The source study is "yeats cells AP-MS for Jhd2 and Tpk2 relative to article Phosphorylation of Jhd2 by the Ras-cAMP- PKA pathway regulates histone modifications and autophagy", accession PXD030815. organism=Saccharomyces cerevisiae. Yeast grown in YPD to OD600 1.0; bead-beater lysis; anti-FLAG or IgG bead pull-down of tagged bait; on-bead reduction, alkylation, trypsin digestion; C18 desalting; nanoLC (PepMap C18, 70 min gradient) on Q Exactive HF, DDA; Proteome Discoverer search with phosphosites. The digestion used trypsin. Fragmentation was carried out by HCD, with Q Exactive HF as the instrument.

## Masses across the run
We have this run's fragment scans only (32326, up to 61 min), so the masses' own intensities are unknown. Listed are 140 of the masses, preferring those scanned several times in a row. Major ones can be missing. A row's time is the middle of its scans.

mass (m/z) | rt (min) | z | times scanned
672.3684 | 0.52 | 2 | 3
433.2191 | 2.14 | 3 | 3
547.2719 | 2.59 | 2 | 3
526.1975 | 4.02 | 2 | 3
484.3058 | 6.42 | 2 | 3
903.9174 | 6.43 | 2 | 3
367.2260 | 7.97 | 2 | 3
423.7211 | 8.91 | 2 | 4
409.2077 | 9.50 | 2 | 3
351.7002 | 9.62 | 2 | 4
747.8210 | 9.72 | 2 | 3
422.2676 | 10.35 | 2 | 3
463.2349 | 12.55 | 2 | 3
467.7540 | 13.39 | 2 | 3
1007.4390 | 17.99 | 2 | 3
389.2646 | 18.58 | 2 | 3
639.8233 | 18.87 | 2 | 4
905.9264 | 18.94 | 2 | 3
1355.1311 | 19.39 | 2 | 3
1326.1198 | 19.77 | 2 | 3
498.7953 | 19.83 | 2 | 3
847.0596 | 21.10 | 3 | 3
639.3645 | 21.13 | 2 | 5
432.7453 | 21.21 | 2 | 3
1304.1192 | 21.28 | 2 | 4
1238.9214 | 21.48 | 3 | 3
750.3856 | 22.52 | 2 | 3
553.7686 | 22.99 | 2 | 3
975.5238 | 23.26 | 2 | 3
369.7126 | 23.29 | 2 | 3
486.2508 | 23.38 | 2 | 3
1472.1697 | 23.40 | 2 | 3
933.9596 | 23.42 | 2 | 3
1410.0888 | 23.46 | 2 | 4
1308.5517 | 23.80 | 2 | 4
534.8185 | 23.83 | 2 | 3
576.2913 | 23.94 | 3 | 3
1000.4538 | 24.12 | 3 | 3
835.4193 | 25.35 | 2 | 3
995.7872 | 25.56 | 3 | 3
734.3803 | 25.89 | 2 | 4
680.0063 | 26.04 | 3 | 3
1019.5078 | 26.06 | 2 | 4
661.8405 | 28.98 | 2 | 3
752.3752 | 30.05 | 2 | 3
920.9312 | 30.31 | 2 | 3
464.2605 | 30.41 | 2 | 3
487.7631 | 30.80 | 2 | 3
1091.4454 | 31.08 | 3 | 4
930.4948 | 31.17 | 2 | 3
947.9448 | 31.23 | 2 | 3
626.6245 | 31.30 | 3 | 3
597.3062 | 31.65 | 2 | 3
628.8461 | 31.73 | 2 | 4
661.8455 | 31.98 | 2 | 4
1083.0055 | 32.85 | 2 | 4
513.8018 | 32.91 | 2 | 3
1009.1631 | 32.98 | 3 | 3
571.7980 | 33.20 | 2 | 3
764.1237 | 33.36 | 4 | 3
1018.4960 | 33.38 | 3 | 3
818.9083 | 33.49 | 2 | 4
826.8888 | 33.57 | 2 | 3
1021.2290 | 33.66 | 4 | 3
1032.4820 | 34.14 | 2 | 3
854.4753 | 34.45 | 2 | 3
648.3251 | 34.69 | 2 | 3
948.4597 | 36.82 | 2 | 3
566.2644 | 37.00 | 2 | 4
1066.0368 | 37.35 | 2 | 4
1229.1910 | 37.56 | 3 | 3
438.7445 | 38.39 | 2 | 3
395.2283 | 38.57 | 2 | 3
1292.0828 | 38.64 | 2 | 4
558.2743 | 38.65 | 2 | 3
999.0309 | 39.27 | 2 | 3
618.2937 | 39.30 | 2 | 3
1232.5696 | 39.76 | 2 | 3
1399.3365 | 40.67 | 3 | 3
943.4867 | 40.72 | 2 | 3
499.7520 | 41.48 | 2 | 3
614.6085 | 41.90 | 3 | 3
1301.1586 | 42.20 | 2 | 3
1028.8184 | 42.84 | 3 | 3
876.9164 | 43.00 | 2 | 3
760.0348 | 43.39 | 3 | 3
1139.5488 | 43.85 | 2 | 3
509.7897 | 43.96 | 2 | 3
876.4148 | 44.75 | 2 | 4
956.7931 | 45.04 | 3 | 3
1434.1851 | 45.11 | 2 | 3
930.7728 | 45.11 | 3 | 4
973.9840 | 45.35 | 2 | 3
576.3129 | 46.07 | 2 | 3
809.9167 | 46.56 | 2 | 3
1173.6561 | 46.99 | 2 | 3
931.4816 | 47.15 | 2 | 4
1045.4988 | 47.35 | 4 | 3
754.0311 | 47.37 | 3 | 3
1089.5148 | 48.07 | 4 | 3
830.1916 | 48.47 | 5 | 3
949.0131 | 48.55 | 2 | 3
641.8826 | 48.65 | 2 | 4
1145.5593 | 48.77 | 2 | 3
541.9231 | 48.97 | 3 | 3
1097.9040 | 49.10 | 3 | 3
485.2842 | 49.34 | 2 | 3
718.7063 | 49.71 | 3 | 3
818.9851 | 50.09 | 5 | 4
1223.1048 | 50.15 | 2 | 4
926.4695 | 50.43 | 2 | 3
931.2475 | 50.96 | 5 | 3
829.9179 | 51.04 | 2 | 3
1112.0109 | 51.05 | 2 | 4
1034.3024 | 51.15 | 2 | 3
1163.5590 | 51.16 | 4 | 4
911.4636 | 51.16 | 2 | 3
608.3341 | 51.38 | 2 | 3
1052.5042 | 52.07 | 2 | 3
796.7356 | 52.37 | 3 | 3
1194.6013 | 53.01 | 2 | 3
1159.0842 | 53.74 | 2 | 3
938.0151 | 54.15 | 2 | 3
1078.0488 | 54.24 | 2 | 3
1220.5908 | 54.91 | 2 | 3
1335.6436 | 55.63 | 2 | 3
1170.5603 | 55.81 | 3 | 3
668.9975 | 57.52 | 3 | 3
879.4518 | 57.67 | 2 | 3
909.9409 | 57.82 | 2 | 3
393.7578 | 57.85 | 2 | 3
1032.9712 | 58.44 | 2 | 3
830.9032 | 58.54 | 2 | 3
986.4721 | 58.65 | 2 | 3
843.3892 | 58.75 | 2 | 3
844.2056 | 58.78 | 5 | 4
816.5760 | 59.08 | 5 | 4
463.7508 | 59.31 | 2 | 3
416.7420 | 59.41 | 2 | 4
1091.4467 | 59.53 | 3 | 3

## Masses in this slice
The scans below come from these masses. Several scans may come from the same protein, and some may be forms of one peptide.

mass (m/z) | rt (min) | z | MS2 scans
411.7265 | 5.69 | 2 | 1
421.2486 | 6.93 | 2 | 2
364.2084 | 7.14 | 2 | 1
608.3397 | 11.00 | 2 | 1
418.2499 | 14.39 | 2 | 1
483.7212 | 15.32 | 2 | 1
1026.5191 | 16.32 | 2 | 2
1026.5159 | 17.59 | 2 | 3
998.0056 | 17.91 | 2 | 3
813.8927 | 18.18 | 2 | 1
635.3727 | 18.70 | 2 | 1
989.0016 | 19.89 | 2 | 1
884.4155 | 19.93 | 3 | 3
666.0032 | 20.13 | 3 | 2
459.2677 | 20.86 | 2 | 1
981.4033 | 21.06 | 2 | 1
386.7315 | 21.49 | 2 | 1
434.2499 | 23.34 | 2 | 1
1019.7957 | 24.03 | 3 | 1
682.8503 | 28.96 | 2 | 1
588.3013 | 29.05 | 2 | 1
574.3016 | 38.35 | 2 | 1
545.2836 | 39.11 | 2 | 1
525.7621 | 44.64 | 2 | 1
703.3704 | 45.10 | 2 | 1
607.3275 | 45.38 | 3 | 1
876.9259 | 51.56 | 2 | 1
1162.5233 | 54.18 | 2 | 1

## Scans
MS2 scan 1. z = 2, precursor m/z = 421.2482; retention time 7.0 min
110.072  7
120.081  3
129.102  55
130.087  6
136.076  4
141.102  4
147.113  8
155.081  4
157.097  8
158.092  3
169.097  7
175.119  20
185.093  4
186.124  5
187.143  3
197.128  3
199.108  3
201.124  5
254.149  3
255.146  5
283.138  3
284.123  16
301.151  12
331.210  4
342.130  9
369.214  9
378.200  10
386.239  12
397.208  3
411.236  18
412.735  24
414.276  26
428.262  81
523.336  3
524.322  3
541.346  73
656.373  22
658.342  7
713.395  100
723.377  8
Explained peaks: internal GV-CO 129.102 | internal PG 155.081 | internal GV 157.097 | y1-NH3 158.092 | b2-NH3 169.097 | y1 175.119 | b2 186.124 | b4-NH3++ 199.108 | internal PGV 254.149 | b3-H2O 283.138 | b3-NH3 284.123 | b3 301.151 | y3 331.210 | b4-NH3 397.208 | y4-NH3 411.236 | prec-NH3++ 412.735 | y4 428.262 | y5-NH3 524.322 | y5 541.346 | y6 656.373 | y7 713.395
Peptide call: KGDIPGVR (prob. 99%)

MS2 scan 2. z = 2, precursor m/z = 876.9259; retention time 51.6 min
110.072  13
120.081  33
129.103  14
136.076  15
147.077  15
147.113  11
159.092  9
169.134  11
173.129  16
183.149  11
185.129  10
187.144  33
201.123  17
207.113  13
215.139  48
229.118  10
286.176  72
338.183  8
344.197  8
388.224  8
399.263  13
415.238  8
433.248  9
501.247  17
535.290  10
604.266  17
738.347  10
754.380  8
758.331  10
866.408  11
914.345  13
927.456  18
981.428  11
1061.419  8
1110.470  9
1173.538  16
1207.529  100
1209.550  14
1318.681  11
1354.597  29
Explained peaks: F immonium 120.081 | y1-H2O 129.103 | y1 147.113 | W immonium 159.092 | internal LA 185.129 | a2 187.144 | b2 215.139 | b3 286.176 | b4 399.263 | y9++ 604.266 | y5 738.347 | y6 866.408 | y7 981.428 | y8 1110.470 | y9 1207.529 | y10 1354.597
Peptide call: TLALFPEDQWEEFK (prob. 99%)

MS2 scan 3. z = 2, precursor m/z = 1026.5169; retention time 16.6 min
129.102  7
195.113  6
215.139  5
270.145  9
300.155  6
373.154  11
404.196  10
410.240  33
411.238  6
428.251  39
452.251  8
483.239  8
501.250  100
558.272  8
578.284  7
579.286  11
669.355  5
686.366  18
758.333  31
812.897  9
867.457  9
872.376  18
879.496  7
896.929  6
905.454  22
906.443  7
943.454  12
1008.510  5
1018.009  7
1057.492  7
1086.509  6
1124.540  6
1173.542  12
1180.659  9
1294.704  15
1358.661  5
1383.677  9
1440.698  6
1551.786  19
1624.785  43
Explained peaks: y1-H2O 129.102 | internal PP 195.113 | internal TI 215.139 | internal LE(cam) 300.155 | y3 404.196 | b3-H2O 410.240 | b3 428.251 | internal PSGPI 452.251 | y4-H2O 483.239 | y4 501.250 | b6 669.355 | y6 758.333 | y15++ 812.897 | y7 872.376 | b8 879.496 | y16-H2O++ 896.929 | prec-NH3++ 1018.009 | y9 1086.509 | y10 1173.542 | b11 1180.659 | b12 1294.704 | y12 1383.677 | y13 1440.698 | b14 1551.786 | y15 1624.785
Peptide call: KLE(cam)PSGPISTINPC(cam)PPC(cam)K (prob. 65%); alternatively (cam)-KLEPSGPISTINPC(cam)PPC(cam)K (prob. 5%)
Too few site-determining ions to place the modification firmly.

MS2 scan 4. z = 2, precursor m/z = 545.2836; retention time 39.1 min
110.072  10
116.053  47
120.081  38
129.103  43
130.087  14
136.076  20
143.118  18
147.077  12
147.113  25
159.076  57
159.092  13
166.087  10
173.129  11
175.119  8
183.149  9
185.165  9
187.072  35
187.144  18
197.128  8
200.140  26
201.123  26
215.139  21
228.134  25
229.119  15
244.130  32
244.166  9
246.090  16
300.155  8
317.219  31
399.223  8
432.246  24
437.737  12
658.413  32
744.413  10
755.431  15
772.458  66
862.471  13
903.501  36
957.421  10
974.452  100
Explained peaks: y1-H2O 129.103 | y1-NH3 130.087 | y1 147.113 | a2 159.076 | b2 187.072 | y3 317.219 | internal LLDG 399.223 | y4 432.246 | y6 658.413 | y7-NH3 755.431 | y7 772.458 | y8 903.501
Peptide call: DAMNLLDGIK (prob. 99%)

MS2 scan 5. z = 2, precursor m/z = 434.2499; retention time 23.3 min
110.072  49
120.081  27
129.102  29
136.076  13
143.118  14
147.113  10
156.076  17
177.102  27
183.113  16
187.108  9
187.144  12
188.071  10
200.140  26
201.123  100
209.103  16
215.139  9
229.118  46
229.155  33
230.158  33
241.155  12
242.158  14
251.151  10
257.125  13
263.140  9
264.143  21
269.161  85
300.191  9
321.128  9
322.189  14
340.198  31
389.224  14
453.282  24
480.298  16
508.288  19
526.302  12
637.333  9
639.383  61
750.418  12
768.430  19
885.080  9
Explained peaks: H immonium 110.072 | internal SV 187.108 | a2 201.123 | internal AH 209.103 | b2 229.118 | y2-H2O 251.151 | y2 269.161 | internal SVL 300.191 | y3-H2O 322.189 | y3 340.198 | y4 453.282 | y6 639.383 | y7-H2O 750.418 | y7 768.430
Peptide call: VESVLAHL (prob. 99%)

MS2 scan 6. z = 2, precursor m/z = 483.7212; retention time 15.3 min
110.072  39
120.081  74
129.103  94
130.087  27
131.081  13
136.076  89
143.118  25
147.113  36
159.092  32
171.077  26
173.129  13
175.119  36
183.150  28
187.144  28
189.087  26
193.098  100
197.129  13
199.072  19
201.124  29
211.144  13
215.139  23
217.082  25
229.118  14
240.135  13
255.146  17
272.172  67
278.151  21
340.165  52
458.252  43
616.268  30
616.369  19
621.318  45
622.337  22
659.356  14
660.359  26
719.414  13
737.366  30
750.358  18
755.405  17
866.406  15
Explained peaks: Y immonium 136.076 | W immonium 159.092 | y1 175.119 | a2 189.087 | b2-H2O 199.072 | b2 217.082 | y2-NH3 255.146 | y2 272.172 | y3 458.252 | y4 621.318 | y5 750.358
Peptide call: ESEYWPR (prob. 99%)

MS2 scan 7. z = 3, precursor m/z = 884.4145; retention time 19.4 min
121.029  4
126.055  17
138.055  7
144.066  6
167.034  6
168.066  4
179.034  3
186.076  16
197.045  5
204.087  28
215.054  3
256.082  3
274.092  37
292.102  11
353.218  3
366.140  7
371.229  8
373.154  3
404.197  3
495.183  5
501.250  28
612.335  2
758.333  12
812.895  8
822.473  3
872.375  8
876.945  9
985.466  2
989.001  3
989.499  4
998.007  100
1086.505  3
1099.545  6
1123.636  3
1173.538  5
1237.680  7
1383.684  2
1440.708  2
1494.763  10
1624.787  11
Explained peaks: HexNAc fragment 138.055 | HexNAc fragment 144.066 | HexNAc-2H2O 168.066 | HexNAc-H2O 186.076 | HexNAc 204.087 | NeuAc-H2O 274.092 | NeuAc 292.102 | b3-H2O 353.218 | HexHexNAc 366.140 | b3 371.229 | y3 404.197 | y4 501.250 | b6 612.335 | y6 758.333 | y15++ 812.895 | b8 822.473 | y7 872.375 | y8 985.466 | Y0++ 998.007 | y9 1086.505 | Y1++ 1099.545 | b11 1123.636 | y10 1173.538 | b12 1237.680 | y12 1383.684 | y13 1440.708 | b14 1494.763 | y15 1624.787
Peptide call: KLEPSGPISTINPC(cam)PPC(cam)K and O-linked sugar of composition HexNAc1Hex1NeuAc1 (+656.228 Da), position not fixed by the fragments (prob. 90%)

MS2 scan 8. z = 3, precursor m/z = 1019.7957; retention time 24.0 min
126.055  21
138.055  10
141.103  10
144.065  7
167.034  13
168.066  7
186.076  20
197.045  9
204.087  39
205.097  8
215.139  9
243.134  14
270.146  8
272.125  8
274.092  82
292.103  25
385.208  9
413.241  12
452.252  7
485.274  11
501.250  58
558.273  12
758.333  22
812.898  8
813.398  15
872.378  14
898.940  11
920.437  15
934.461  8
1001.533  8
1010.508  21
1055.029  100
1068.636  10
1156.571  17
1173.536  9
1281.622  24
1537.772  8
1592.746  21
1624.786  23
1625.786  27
Explained peaks: no ion series assigned
Peptide call: unidentified

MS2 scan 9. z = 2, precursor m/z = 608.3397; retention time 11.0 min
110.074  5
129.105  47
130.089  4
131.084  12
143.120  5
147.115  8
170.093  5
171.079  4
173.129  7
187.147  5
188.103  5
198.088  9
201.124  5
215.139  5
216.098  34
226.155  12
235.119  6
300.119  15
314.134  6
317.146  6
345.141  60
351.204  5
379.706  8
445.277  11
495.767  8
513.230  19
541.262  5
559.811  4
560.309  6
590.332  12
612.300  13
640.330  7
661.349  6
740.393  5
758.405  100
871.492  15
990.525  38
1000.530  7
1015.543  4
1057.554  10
Explained peaks: y1-NH3 130.089 | y1 147.115 | b2 226.155 | y3 351.204 | y9++ 495.767 | y10++ 559.811 | y10++ isotope 560.309 | y9 990.525
Peptide call: PKPNSELVFGK (prob. 75%)

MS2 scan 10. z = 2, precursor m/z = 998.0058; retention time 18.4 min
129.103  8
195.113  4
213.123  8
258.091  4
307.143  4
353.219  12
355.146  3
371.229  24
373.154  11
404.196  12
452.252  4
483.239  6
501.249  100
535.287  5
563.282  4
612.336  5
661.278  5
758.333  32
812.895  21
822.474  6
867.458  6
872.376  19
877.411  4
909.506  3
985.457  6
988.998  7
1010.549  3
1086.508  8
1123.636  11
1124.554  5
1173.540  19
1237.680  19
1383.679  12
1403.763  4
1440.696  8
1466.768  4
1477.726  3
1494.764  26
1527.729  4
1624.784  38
Explained peaks: y1-H2O 129.103 | internal PP 195.113 | internal PC(cam) 258.091 | y2 307.143 | b3-H2O 353.219 | internal PC(cam)P 355.146 | b3 371.229 | y3 404.196 | internal PSGPI 452.252 | y4-H2O 483.239 | y4 501.249 | b6 612.336 | y5 661.278 | y6 758.333 | y15++ 812.895 | b8 822.474 | y7 872.376 | y16++ 877.411 | b9 909.506 | y8 985.457 | prec-H2O++ 988.998 | b10 1010.549 | y9 1086.508 | b11 1123.636 | y10 1173.540 | b12 1237.680 | y12 1383.679 | y13 1440.696 | a14 1466.768 | b14-NH3 1477.726 | b14 1494.764 | y14 1527.729 | y15 1624.784
Peptide call: KLEPSGPISTINPC(cam)PPC(cam)K (prob. 99%)

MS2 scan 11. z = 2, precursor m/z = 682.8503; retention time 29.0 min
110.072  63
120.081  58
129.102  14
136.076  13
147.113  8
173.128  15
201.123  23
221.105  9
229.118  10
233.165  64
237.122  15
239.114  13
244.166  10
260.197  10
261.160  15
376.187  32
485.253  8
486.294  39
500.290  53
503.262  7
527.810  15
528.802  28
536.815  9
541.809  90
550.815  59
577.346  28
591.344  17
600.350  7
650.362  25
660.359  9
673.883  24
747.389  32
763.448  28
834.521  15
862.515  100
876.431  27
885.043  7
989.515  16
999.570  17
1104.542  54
Explained peaks: F immonium 120.081 | y1-H2O 129.102 | y1 147.113 | a2 233.165 | y2 260.197 | b2 261.160 | b3 376.187 | y4 486.294 | y6 660.359 | y7 747.389 | y8 876.431 | y9 989.515 | y10 1104.542
Peptide call: FIDLESSSPELK (prob. 99%)

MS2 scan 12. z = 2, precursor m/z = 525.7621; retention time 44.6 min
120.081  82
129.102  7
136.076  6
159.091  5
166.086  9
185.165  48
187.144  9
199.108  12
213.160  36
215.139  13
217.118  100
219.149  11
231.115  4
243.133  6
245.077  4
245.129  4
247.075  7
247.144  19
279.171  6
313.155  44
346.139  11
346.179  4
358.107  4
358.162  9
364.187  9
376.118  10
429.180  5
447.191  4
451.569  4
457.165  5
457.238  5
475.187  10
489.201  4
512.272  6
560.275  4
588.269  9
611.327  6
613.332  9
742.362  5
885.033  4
Explained peaks: F immonium 120.081 | a2 185.165 | y2-H2O 199.108 | b2 213.160 | internal LE-CO 215.139 | y2 217.118 | internal VF-CO 219.149 | internal MV 231.115 | internal LE 243.133 | internal ED 245.077 | internal FP 245.129 | internal DM 247.075 | internal VF 247.144 | y3-H2O 346.179 | internal EDM-H2O 358.107 | internal LED 358.162 | y3 364.187 | internal EDM 376.118 | internal EDMV 475.187 | internal LEDM 489.201 | a5 560.275 | b5 588.269
Peptide call: VLEDMVFPT (prob. 99%)

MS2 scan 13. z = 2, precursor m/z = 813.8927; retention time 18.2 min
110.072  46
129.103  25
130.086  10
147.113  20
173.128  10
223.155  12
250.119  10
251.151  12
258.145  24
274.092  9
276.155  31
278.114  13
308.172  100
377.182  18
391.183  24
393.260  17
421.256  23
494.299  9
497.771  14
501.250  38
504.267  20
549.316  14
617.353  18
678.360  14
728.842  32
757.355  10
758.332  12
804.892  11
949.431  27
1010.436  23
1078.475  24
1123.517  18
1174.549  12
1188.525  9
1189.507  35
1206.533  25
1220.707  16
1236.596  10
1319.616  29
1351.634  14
Explained peaks: H immonium 110.072 | y1-H2O 129.103 | y1-NH3 130.086 | y1 147.113 | internal HI-CO 223.155 | internal HI 251.151 | y2-H2O 258.145 | y2 276.155 | b3 308.172 | y3 391.183 | a4 393.260 | b4 421.256 | y4 504.267 | b5 549.316 | y5 617.353 | b6 678.360 | y12++ 728.842 | y13++ 757.355 | prec-H2O++ 804.892 | y8 949.431 | b9 1010.436 | y9 1078.475 | b10 1123.517 | y10-H2O 1188.525 | y10-NH3 1189.507 | y10 1206.533 | b11 1236.596 | y11 1319.616 | b12 1351.634
Peptide call: LGHIQEGC(cam)DILDEK (prob. 99%)

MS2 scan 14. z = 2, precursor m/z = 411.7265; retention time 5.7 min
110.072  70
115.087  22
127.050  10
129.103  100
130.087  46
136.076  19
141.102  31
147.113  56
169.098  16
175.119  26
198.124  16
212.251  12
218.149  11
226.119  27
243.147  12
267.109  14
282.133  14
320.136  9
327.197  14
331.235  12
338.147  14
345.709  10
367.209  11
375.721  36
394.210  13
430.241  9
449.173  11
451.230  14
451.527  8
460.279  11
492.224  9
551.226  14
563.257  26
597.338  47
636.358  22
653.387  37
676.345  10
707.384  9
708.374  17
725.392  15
Explained peaks: H immonium 110.072 | y1-H2O 129.103 | y1-NH3 130.087 | y1 147.113 | a2 198.124 | b2 226.119 | internal HE 267.109 | b5++ 282.133 | internal HEA-H2O 320.136 | y3 331.235 | internal HEA 338.147 | internal HEAL 451.230 | y4 460.279 | b4 492.224 | b5 563.257 | y5 597.338 | b6 676.345 | y6-H2O 707.384 | y6-NH3 708.374 | y6 725.392
Peptide call: PQHEALK (prob. 99%)

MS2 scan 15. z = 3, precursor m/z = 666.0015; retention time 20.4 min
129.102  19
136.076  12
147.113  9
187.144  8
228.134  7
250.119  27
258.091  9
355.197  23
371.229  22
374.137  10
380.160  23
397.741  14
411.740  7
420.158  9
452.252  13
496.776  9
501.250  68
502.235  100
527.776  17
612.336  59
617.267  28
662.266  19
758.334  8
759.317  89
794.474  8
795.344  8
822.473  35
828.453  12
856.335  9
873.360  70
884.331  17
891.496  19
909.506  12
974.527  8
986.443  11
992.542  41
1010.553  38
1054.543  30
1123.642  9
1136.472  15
Explained peaks: no ion series assigned
Peptide call: unknown

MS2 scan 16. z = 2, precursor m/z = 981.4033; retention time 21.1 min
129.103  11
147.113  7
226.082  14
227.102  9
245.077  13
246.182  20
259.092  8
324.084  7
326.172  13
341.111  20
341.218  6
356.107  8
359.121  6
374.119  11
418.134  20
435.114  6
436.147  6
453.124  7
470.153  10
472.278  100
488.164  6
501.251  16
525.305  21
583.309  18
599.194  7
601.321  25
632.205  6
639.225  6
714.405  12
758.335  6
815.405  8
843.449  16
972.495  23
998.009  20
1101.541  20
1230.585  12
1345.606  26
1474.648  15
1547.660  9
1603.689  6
Explained peaks: y1-H2O 129.103 | y1 147.113 | b2-H2O 226.082 | internal EP 227.102 | internal DE 245.077 | y2 246.182 | internal EE 259.092 | internal PEV 326.172 | b3-H2O 341.111 | internal DEE-H2O 356.107 | b3 359.121 | internal DEE 374.119 | b4-H2O 470.153 | y4 472.278 | b4 488.164 | y5-H2O 583.309 | b5-H2O 599.194 | y5 601.321 | y6 714.405 | y7 843.449 | y8 972.495 | y9 1101.541 | y10 1230.585 | y11 1345.606 | y12 1474.648 | y13 1603.689
Peptide call: ENDEEDEEEEIEPEVK (prob. 99%)

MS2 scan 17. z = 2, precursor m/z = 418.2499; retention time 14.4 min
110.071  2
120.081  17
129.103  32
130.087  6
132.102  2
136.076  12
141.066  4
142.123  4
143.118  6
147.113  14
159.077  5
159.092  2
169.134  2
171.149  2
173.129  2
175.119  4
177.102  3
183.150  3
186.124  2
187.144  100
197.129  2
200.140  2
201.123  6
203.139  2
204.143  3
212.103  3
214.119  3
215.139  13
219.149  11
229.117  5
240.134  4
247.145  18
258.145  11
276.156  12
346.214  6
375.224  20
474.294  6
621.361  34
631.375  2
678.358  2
Explained peaks: F immonium 120.081 | y1-H2O 129.103 | y1-NH3 130.087 | y1 147.113 | a2 187.144 | b2-H2O 197.129 | internal VE-CO 201.123 | b2 215.139 | internal FV-CO 219.149 | internal VE 229.117 | internal FV 247.145 | y2-H2O 258.145 | y2 276.156 | internal FVV 346.214 | y3 375.224 | y4 474.294 | y5 621.361
Peptide call: TIFVVEK (prob. 99%)

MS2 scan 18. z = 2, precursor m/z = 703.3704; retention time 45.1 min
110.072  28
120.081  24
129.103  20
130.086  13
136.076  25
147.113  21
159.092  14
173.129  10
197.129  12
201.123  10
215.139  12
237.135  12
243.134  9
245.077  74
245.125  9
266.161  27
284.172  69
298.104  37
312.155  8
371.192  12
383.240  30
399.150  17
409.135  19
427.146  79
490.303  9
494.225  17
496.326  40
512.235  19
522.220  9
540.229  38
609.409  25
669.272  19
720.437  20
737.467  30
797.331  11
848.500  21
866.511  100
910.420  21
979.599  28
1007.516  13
Explained peaks: H immonium 110.072 | y1-H2O 129.103 | y1-NH3 130.086 | y1 147.113 | internal EI-CO 215.139 | internal VH 237.135 | internal EI 243.134 | internal DE 245.077 | y2-H2O 266.161 | y2 284.172 | b3 298.104 | internal IEQ 371.192 | y3 383.240 | a4 399.150 | b4-H2O 409.135 | b4 427.146 | y8++ 490.303 | y4 496.326 | a5 512.235 | b5-H2O 522.220 | b5 540.229 | y5 609.409 | b6 669.272 | y6-NH3 720.437 | y6 737.467 | b7 797.331 | y7-H2O 848.500 | y7 866.511 | b8 910.420 | y8 979.599
Peptide call: (pyro)-QADEIEQILVHK (prob. 99%)

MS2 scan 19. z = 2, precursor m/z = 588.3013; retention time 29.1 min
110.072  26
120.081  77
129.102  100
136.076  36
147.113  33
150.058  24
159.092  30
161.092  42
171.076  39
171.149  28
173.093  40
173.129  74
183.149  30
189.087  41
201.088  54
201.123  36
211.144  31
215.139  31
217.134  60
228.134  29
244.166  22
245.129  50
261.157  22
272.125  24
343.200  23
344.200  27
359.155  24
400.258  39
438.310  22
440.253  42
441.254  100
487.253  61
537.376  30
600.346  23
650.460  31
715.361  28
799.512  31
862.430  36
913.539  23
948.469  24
Explained peaks: F immonium 120.081 | y1-H2O 129.102 | y1 147.113 | a2 173.093 | b2 201.088 | y2 261.157 | y4 487.253 | y5 600.346 | y6 715.361 | y7 862.430
Peptide call: AELFDLPENK (prob. 99%)

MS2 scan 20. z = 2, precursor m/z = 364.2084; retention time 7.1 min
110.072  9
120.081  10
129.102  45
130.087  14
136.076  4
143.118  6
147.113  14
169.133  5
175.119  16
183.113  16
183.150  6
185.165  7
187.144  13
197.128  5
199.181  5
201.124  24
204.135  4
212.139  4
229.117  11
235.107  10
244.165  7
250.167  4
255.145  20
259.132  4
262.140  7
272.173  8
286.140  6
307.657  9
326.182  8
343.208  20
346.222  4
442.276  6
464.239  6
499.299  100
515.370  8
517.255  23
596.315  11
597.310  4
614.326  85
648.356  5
Explained peaks: y1 175.119 | a2 201.124 | b2 229.117 | y2-NH3 255.145 | y2 272.173 | b3 286.140 | y3-NH3 326.182 | y3 343.208 | y4 442.276 | y5 499.299 | y6-H2O 596.315 | y6 614.326
Peptide call: IDGVAPR (prob. 99%)

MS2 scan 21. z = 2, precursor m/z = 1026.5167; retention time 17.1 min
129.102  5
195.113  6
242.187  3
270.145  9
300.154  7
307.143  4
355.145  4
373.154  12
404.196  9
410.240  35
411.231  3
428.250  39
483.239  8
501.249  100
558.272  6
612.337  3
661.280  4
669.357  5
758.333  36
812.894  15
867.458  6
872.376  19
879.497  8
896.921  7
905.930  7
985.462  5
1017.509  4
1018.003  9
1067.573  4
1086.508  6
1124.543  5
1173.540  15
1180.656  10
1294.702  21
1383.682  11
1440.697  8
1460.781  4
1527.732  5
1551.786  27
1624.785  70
Compared with scan 10, the neutral mass is about 57.02 Da heavier. Recurring here: that scan's y8, y9, y10, y12, y13, y14, y15 and y15++. Moved by the same mass: that scan's b3 to 428.250, b6 to 669.357, b8 to 879.497, b10 to 1067.573, b11 to 1180.656.
Explained peaks: y1-H2O 129.102 | internal PP 195.113 | b2 242.187 | internal LE(cam) 300.154 | y2 307.143 | internal PC(cam)P 355.145 | y3 404.196 | b3-H2O 410.240 | b3 428.250 | y4-H2O 483.239 | y4 501.249 | b5 612.337 | y5 661.280 | b6 669.357 | y6 758.333 | y15++ 812.894 | y7 872.376 | b8 879.497 | y16-H2O++ 896.921 | y16++ 905.930 | y8 985.462 | prec-H2O++ 1017.509 | prec-NH3++ 1018.003 | b10 1067.573 | y9 1086.508 | y10 1173.540 | b11 1180.656 | b12 1294.702 | y12 1383.682 | y13 1440.697 | y14 1527.732 | b14 1551.786 | y15 1624.785
Peptide call: KLE(cam)PSGPISTINPC(cam)PPC(cam)K (prob. 90%)

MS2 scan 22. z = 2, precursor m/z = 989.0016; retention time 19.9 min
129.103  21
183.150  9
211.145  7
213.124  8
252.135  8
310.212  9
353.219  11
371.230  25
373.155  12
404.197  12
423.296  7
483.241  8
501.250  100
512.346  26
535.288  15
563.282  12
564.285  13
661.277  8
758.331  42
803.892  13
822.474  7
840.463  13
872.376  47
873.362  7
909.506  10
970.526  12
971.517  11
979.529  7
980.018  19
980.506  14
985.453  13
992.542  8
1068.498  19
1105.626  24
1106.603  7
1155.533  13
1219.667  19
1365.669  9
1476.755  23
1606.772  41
Compared with scan 10, this peptide measures about 18.01 Da lighter. The peaks in common include that scan's b8, b9, y3, y4, y5, y6, y7 and y8. Shifted by that mass: that scan's b10 to 992.542, b11 to 1105.626, b12 to 1219.667, b14 to 1476.755, y9 to 1068.498.
Explained peaks: y1-H2O 129.103 | internal PI-CO 183.150 | internal PI 211.145 | b3-H2O 353.219 | b3 371.230 | y3 404.197 | y4-H2O 483.241 | y4 501.250 | y5 661.277 | y6 758.331 | y15++ 803.892 | b8 822.474 | y7 872.376 | b9 909.506 | y8 985.453 | b10 992.542 | y9 1068.498 | b11 1105.626 | y10 1155.533 | b12 1219.667 | y12 1365.669 | b14 1476.755 | y15 1606.772
Peptide call: KLEPSGPIST(-h2o)INPC(cam)PPC(cam)K (prob. 90%)

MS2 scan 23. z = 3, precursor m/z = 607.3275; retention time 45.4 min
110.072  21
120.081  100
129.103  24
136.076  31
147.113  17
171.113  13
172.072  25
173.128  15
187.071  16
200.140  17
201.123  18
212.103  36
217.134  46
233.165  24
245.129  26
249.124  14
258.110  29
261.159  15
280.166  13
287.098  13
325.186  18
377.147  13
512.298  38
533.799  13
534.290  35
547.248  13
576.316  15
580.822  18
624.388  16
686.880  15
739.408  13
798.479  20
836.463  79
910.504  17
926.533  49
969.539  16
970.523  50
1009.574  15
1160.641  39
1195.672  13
Explained peaks: H immonium 110.072 | F immonium 120.081 | y1-H2O 129.103 | y1 147.113 | b2 171.113 | y2 261.159 | internal GND 287.098 | internal LPN 325.186 | internal NDF 377.147 | b5 547.248 | internal PDLHL 576.316 | y10++ 580.822 | y5 624.388 | y6 739.408 | y7 836.463 | y10 1160.641
Peptide call: IGNDFLPNLPDLHLNK (prob. 99%)

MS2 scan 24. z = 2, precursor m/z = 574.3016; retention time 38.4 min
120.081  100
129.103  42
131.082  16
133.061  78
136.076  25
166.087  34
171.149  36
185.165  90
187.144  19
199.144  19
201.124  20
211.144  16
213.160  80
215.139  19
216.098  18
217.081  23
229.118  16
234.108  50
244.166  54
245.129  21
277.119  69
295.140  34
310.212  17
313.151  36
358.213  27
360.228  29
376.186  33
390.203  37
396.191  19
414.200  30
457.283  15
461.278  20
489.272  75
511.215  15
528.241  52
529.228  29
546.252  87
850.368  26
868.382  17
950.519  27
Explained peaks: F immonium 120.081 | y1 133.061 | a2 185.165 | internal IP 211.144 | b2 213.160 | y2-H2O 216.098 | y2-NH3 217.081 | y2 234.108 | internal FE 277.119 | internal PSQ-H2O 295.140 | internal PSQ 313.151 | b3 360.228 | internal VFE 376.186 | internal FEI 390.203 | internal PSQT 414.200 | a4 461.278 | b4 489.272 | y5-H2O 528.241 | y5-NH3 529.228 | y5 546.252
Peptide call: IVFEIPSQTN (prob. 99%)

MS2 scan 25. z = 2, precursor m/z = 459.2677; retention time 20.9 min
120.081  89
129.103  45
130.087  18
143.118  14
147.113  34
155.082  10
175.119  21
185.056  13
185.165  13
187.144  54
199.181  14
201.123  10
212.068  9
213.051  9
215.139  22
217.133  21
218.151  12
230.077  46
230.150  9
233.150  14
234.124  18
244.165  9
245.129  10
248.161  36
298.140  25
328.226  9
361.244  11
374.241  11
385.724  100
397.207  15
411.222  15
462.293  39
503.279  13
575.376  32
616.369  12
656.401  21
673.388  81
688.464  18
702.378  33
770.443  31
Explained peaks: y1-H2O 129.103 | y1-NH3 130.087 | y1 147.113 | b2-H2O 212.068 | b2-NH3 213.051 | b2 230.077 | y2-H2O 230.150 | y2 248.161 | internal LLT 328.226 | y3 361.244 | y4 462.293 | y5 575.376 | y6 688.464
Peptide call: DNLLTITK (prob. 99%)

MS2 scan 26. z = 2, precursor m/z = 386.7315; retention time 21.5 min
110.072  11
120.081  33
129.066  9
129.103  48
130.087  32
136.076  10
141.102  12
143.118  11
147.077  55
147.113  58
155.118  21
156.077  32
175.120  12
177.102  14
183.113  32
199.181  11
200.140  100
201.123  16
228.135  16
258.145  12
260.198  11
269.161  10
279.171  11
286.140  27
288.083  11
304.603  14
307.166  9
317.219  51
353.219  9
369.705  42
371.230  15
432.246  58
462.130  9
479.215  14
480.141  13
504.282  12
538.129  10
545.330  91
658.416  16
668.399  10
Relative to scan 4, this peptide measures about 317.10 Da lighter. The peaks in common include scan 4's y1, y3, y4 and y6.
Explained peaks: y1-H2O 129.103 | y1-NH3 130.087 | y1 147.113 | a2 200.140 | b2 228.135 | y2 260.198 | internal LDG 286.140 | y3 317.219 | y4 432.246 | y5 545.330 | y6 658.416
Peptide call: NLLDGIK (prob. 99%)

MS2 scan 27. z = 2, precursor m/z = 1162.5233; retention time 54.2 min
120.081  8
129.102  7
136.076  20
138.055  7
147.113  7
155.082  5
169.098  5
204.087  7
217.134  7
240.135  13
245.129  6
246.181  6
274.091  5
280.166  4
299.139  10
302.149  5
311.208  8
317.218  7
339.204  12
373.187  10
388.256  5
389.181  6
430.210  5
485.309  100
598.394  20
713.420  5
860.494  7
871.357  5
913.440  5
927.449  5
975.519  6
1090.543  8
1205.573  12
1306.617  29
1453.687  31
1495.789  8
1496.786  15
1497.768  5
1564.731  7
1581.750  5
Explained peaks: F immonium 120.081 | y1-H2O 129.102 | Y immonium 136.076 | y1 147.113 | internal GP 155.082 | internal PA 169.098 | internal PF-CO 217.134 | internal PAA 240.135 | internal PF 245.129 | y2 246.181 | a2 299.139 | internal GPF 302.149 | y3 317.218 | internal PAAV 339.204 | internal PFQ 373.187 | y4 388.256 | internal GPFQ 430.210 | y5 485.309 | y6 598.394 | y7 713.420 | y8 860.494 | b7 871.357 | y16++ 913.440 | y9 975.519 | y10 1090.543 | y11 1205.573 | y12 1306.617 | y13 1453.687 | y14-NH3 1564.731 | y14 1581.750
Peptide call: YYDGPFQFTDDDFDIPAAVK (prob. 99%)

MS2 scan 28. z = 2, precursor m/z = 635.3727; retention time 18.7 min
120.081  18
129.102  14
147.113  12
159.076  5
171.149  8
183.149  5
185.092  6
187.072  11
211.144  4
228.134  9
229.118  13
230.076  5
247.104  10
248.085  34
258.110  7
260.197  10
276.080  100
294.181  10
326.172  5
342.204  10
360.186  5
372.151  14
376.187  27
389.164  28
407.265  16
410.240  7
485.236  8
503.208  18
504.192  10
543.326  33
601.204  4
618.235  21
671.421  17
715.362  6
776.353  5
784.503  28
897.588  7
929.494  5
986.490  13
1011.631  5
Explained peaks: a2 159.076 | b2 187.072 | b4 372.151 | b5 485.236 | y6 671.421 | y7 784.503 | y8 897.588
Peptide call: DAGQIIGLNVLR at M+1 (prob. 85%)

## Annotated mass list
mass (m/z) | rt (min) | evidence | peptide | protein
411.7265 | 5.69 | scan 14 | PQHEALK | NCL1
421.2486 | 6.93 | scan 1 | KGDIPGVR | RPS23A
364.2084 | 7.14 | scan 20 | IDGVAPR | XRN1
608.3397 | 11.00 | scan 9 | PKPNSELVFGK (uncertain) | BAT2, if the peptide is right
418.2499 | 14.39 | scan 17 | TIFVVEK | NIP1
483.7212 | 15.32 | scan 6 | ESEYWPR | SBA1
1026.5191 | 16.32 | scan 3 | KLE(cam)PSGPISTINPC(cam)PPC(cam)K (uncertain) | -
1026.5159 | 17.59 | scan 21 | KLE(cam)PSGPISTINPC(cam)PPC(cam)K | -
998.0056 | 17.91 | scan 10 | KLEPSGPISTINPC(cam)PPC(cam)K | -
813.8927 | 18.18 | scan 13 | LGHIQEGC(cam)DILDEK | YKR018C (or a close relative)
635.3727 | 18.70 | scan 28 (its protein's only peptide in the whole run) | DAGQIIGLNVLR at M+1 | ECM10 (rests on one peptide)
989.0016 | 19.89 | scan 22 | KLEPSGPIST(-h2o)INPC(cam)PPC(cam)K | -
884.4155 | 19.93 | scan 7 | KLEPSGPISTINPC(cam)PPC(cam)K and O-linked sugar of composition HexNAc1Hex1NeuAc1 (+656.228 Da), position not fixed by the fragments | -
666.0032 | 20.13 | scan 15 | not assigned | -
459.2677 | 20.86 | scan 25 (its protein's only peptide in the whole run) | DNLLTITK | RPP1B (rests on one peptide)
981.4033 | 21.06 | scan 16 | ENDEEDEEEEIEPEVK | SBA1
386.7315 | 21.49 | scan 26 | NLLDGIK | XRN1
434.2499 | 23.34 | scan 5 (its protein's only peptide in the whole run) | VESVLAHL | AHP1 (rests on one peptide)
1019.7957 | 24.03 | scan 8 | not assigned | -
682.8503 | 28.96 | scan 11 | FIDLESSSPELK | RPS7B
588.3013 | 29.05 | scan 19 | AELFDLPENK | NIP1
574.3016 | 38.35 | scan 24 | IVFEIPSQTN | RPS7B
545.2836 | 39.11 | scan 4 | DAMNLLDGIK | XRN1
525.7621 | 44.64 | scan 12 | VLEDMVFPT | RPS7B
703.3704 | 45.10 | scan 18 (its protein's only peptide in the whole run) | (pyro)-QADEIEQILVHK | ARC19 (rests on one peptide)
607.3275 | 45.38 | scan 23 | IGNDFLPNLPDLHLNK | XRN1
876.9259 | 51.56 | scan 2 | TLALFPEDQWEEFK | NCL1
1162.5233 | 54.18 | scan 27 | YYDGPFQFTDDDFDIPAAVK | YKR018C (or a close relative)

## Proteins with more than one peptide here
- Scans 2 and 14: 2 peptides of Multisite-specific tRNA:(cytosine-C(5))-methyltransferase (NCL1, P38205). These scans cover residues 43-56 and 464-470 of its 684 residues.
- Scans 4, 20, 23 and 26: 4 peptides of 5'-3' exoribonuclease 1 (XRN1, P22147). These scans cover residues 85-91, 288-303 and 1086-1095 of its 1528 residues.
- Scans 6 and 16: 2 peptides of Co-chaperone protein SBA1 (SBA1, P28707). These scans cover residues 100-106 and 200-215 of its 216 residues.
- Scans 11, 12 and 24: 3 peptides of Small ribosomal subunit protein eS7B (RPS7B, P48164). These scans cover residues 24-35, 125-133 and 181-190 of its 190 residues.
- Scans 13 and 27: 2 peptides of IML2-like protein YKR018C (YKR018C, P36114). These scans cover residues 353-372 and 629-642 of its 725 residues. Each could also come from a close relative.
- Scans 17 and 19: 2 peptides of Eukaryotic translation initiation factor 3 subunit C (NIP1, P32497). These scans cover residues 742-751 and 774-780 of its 812 residues.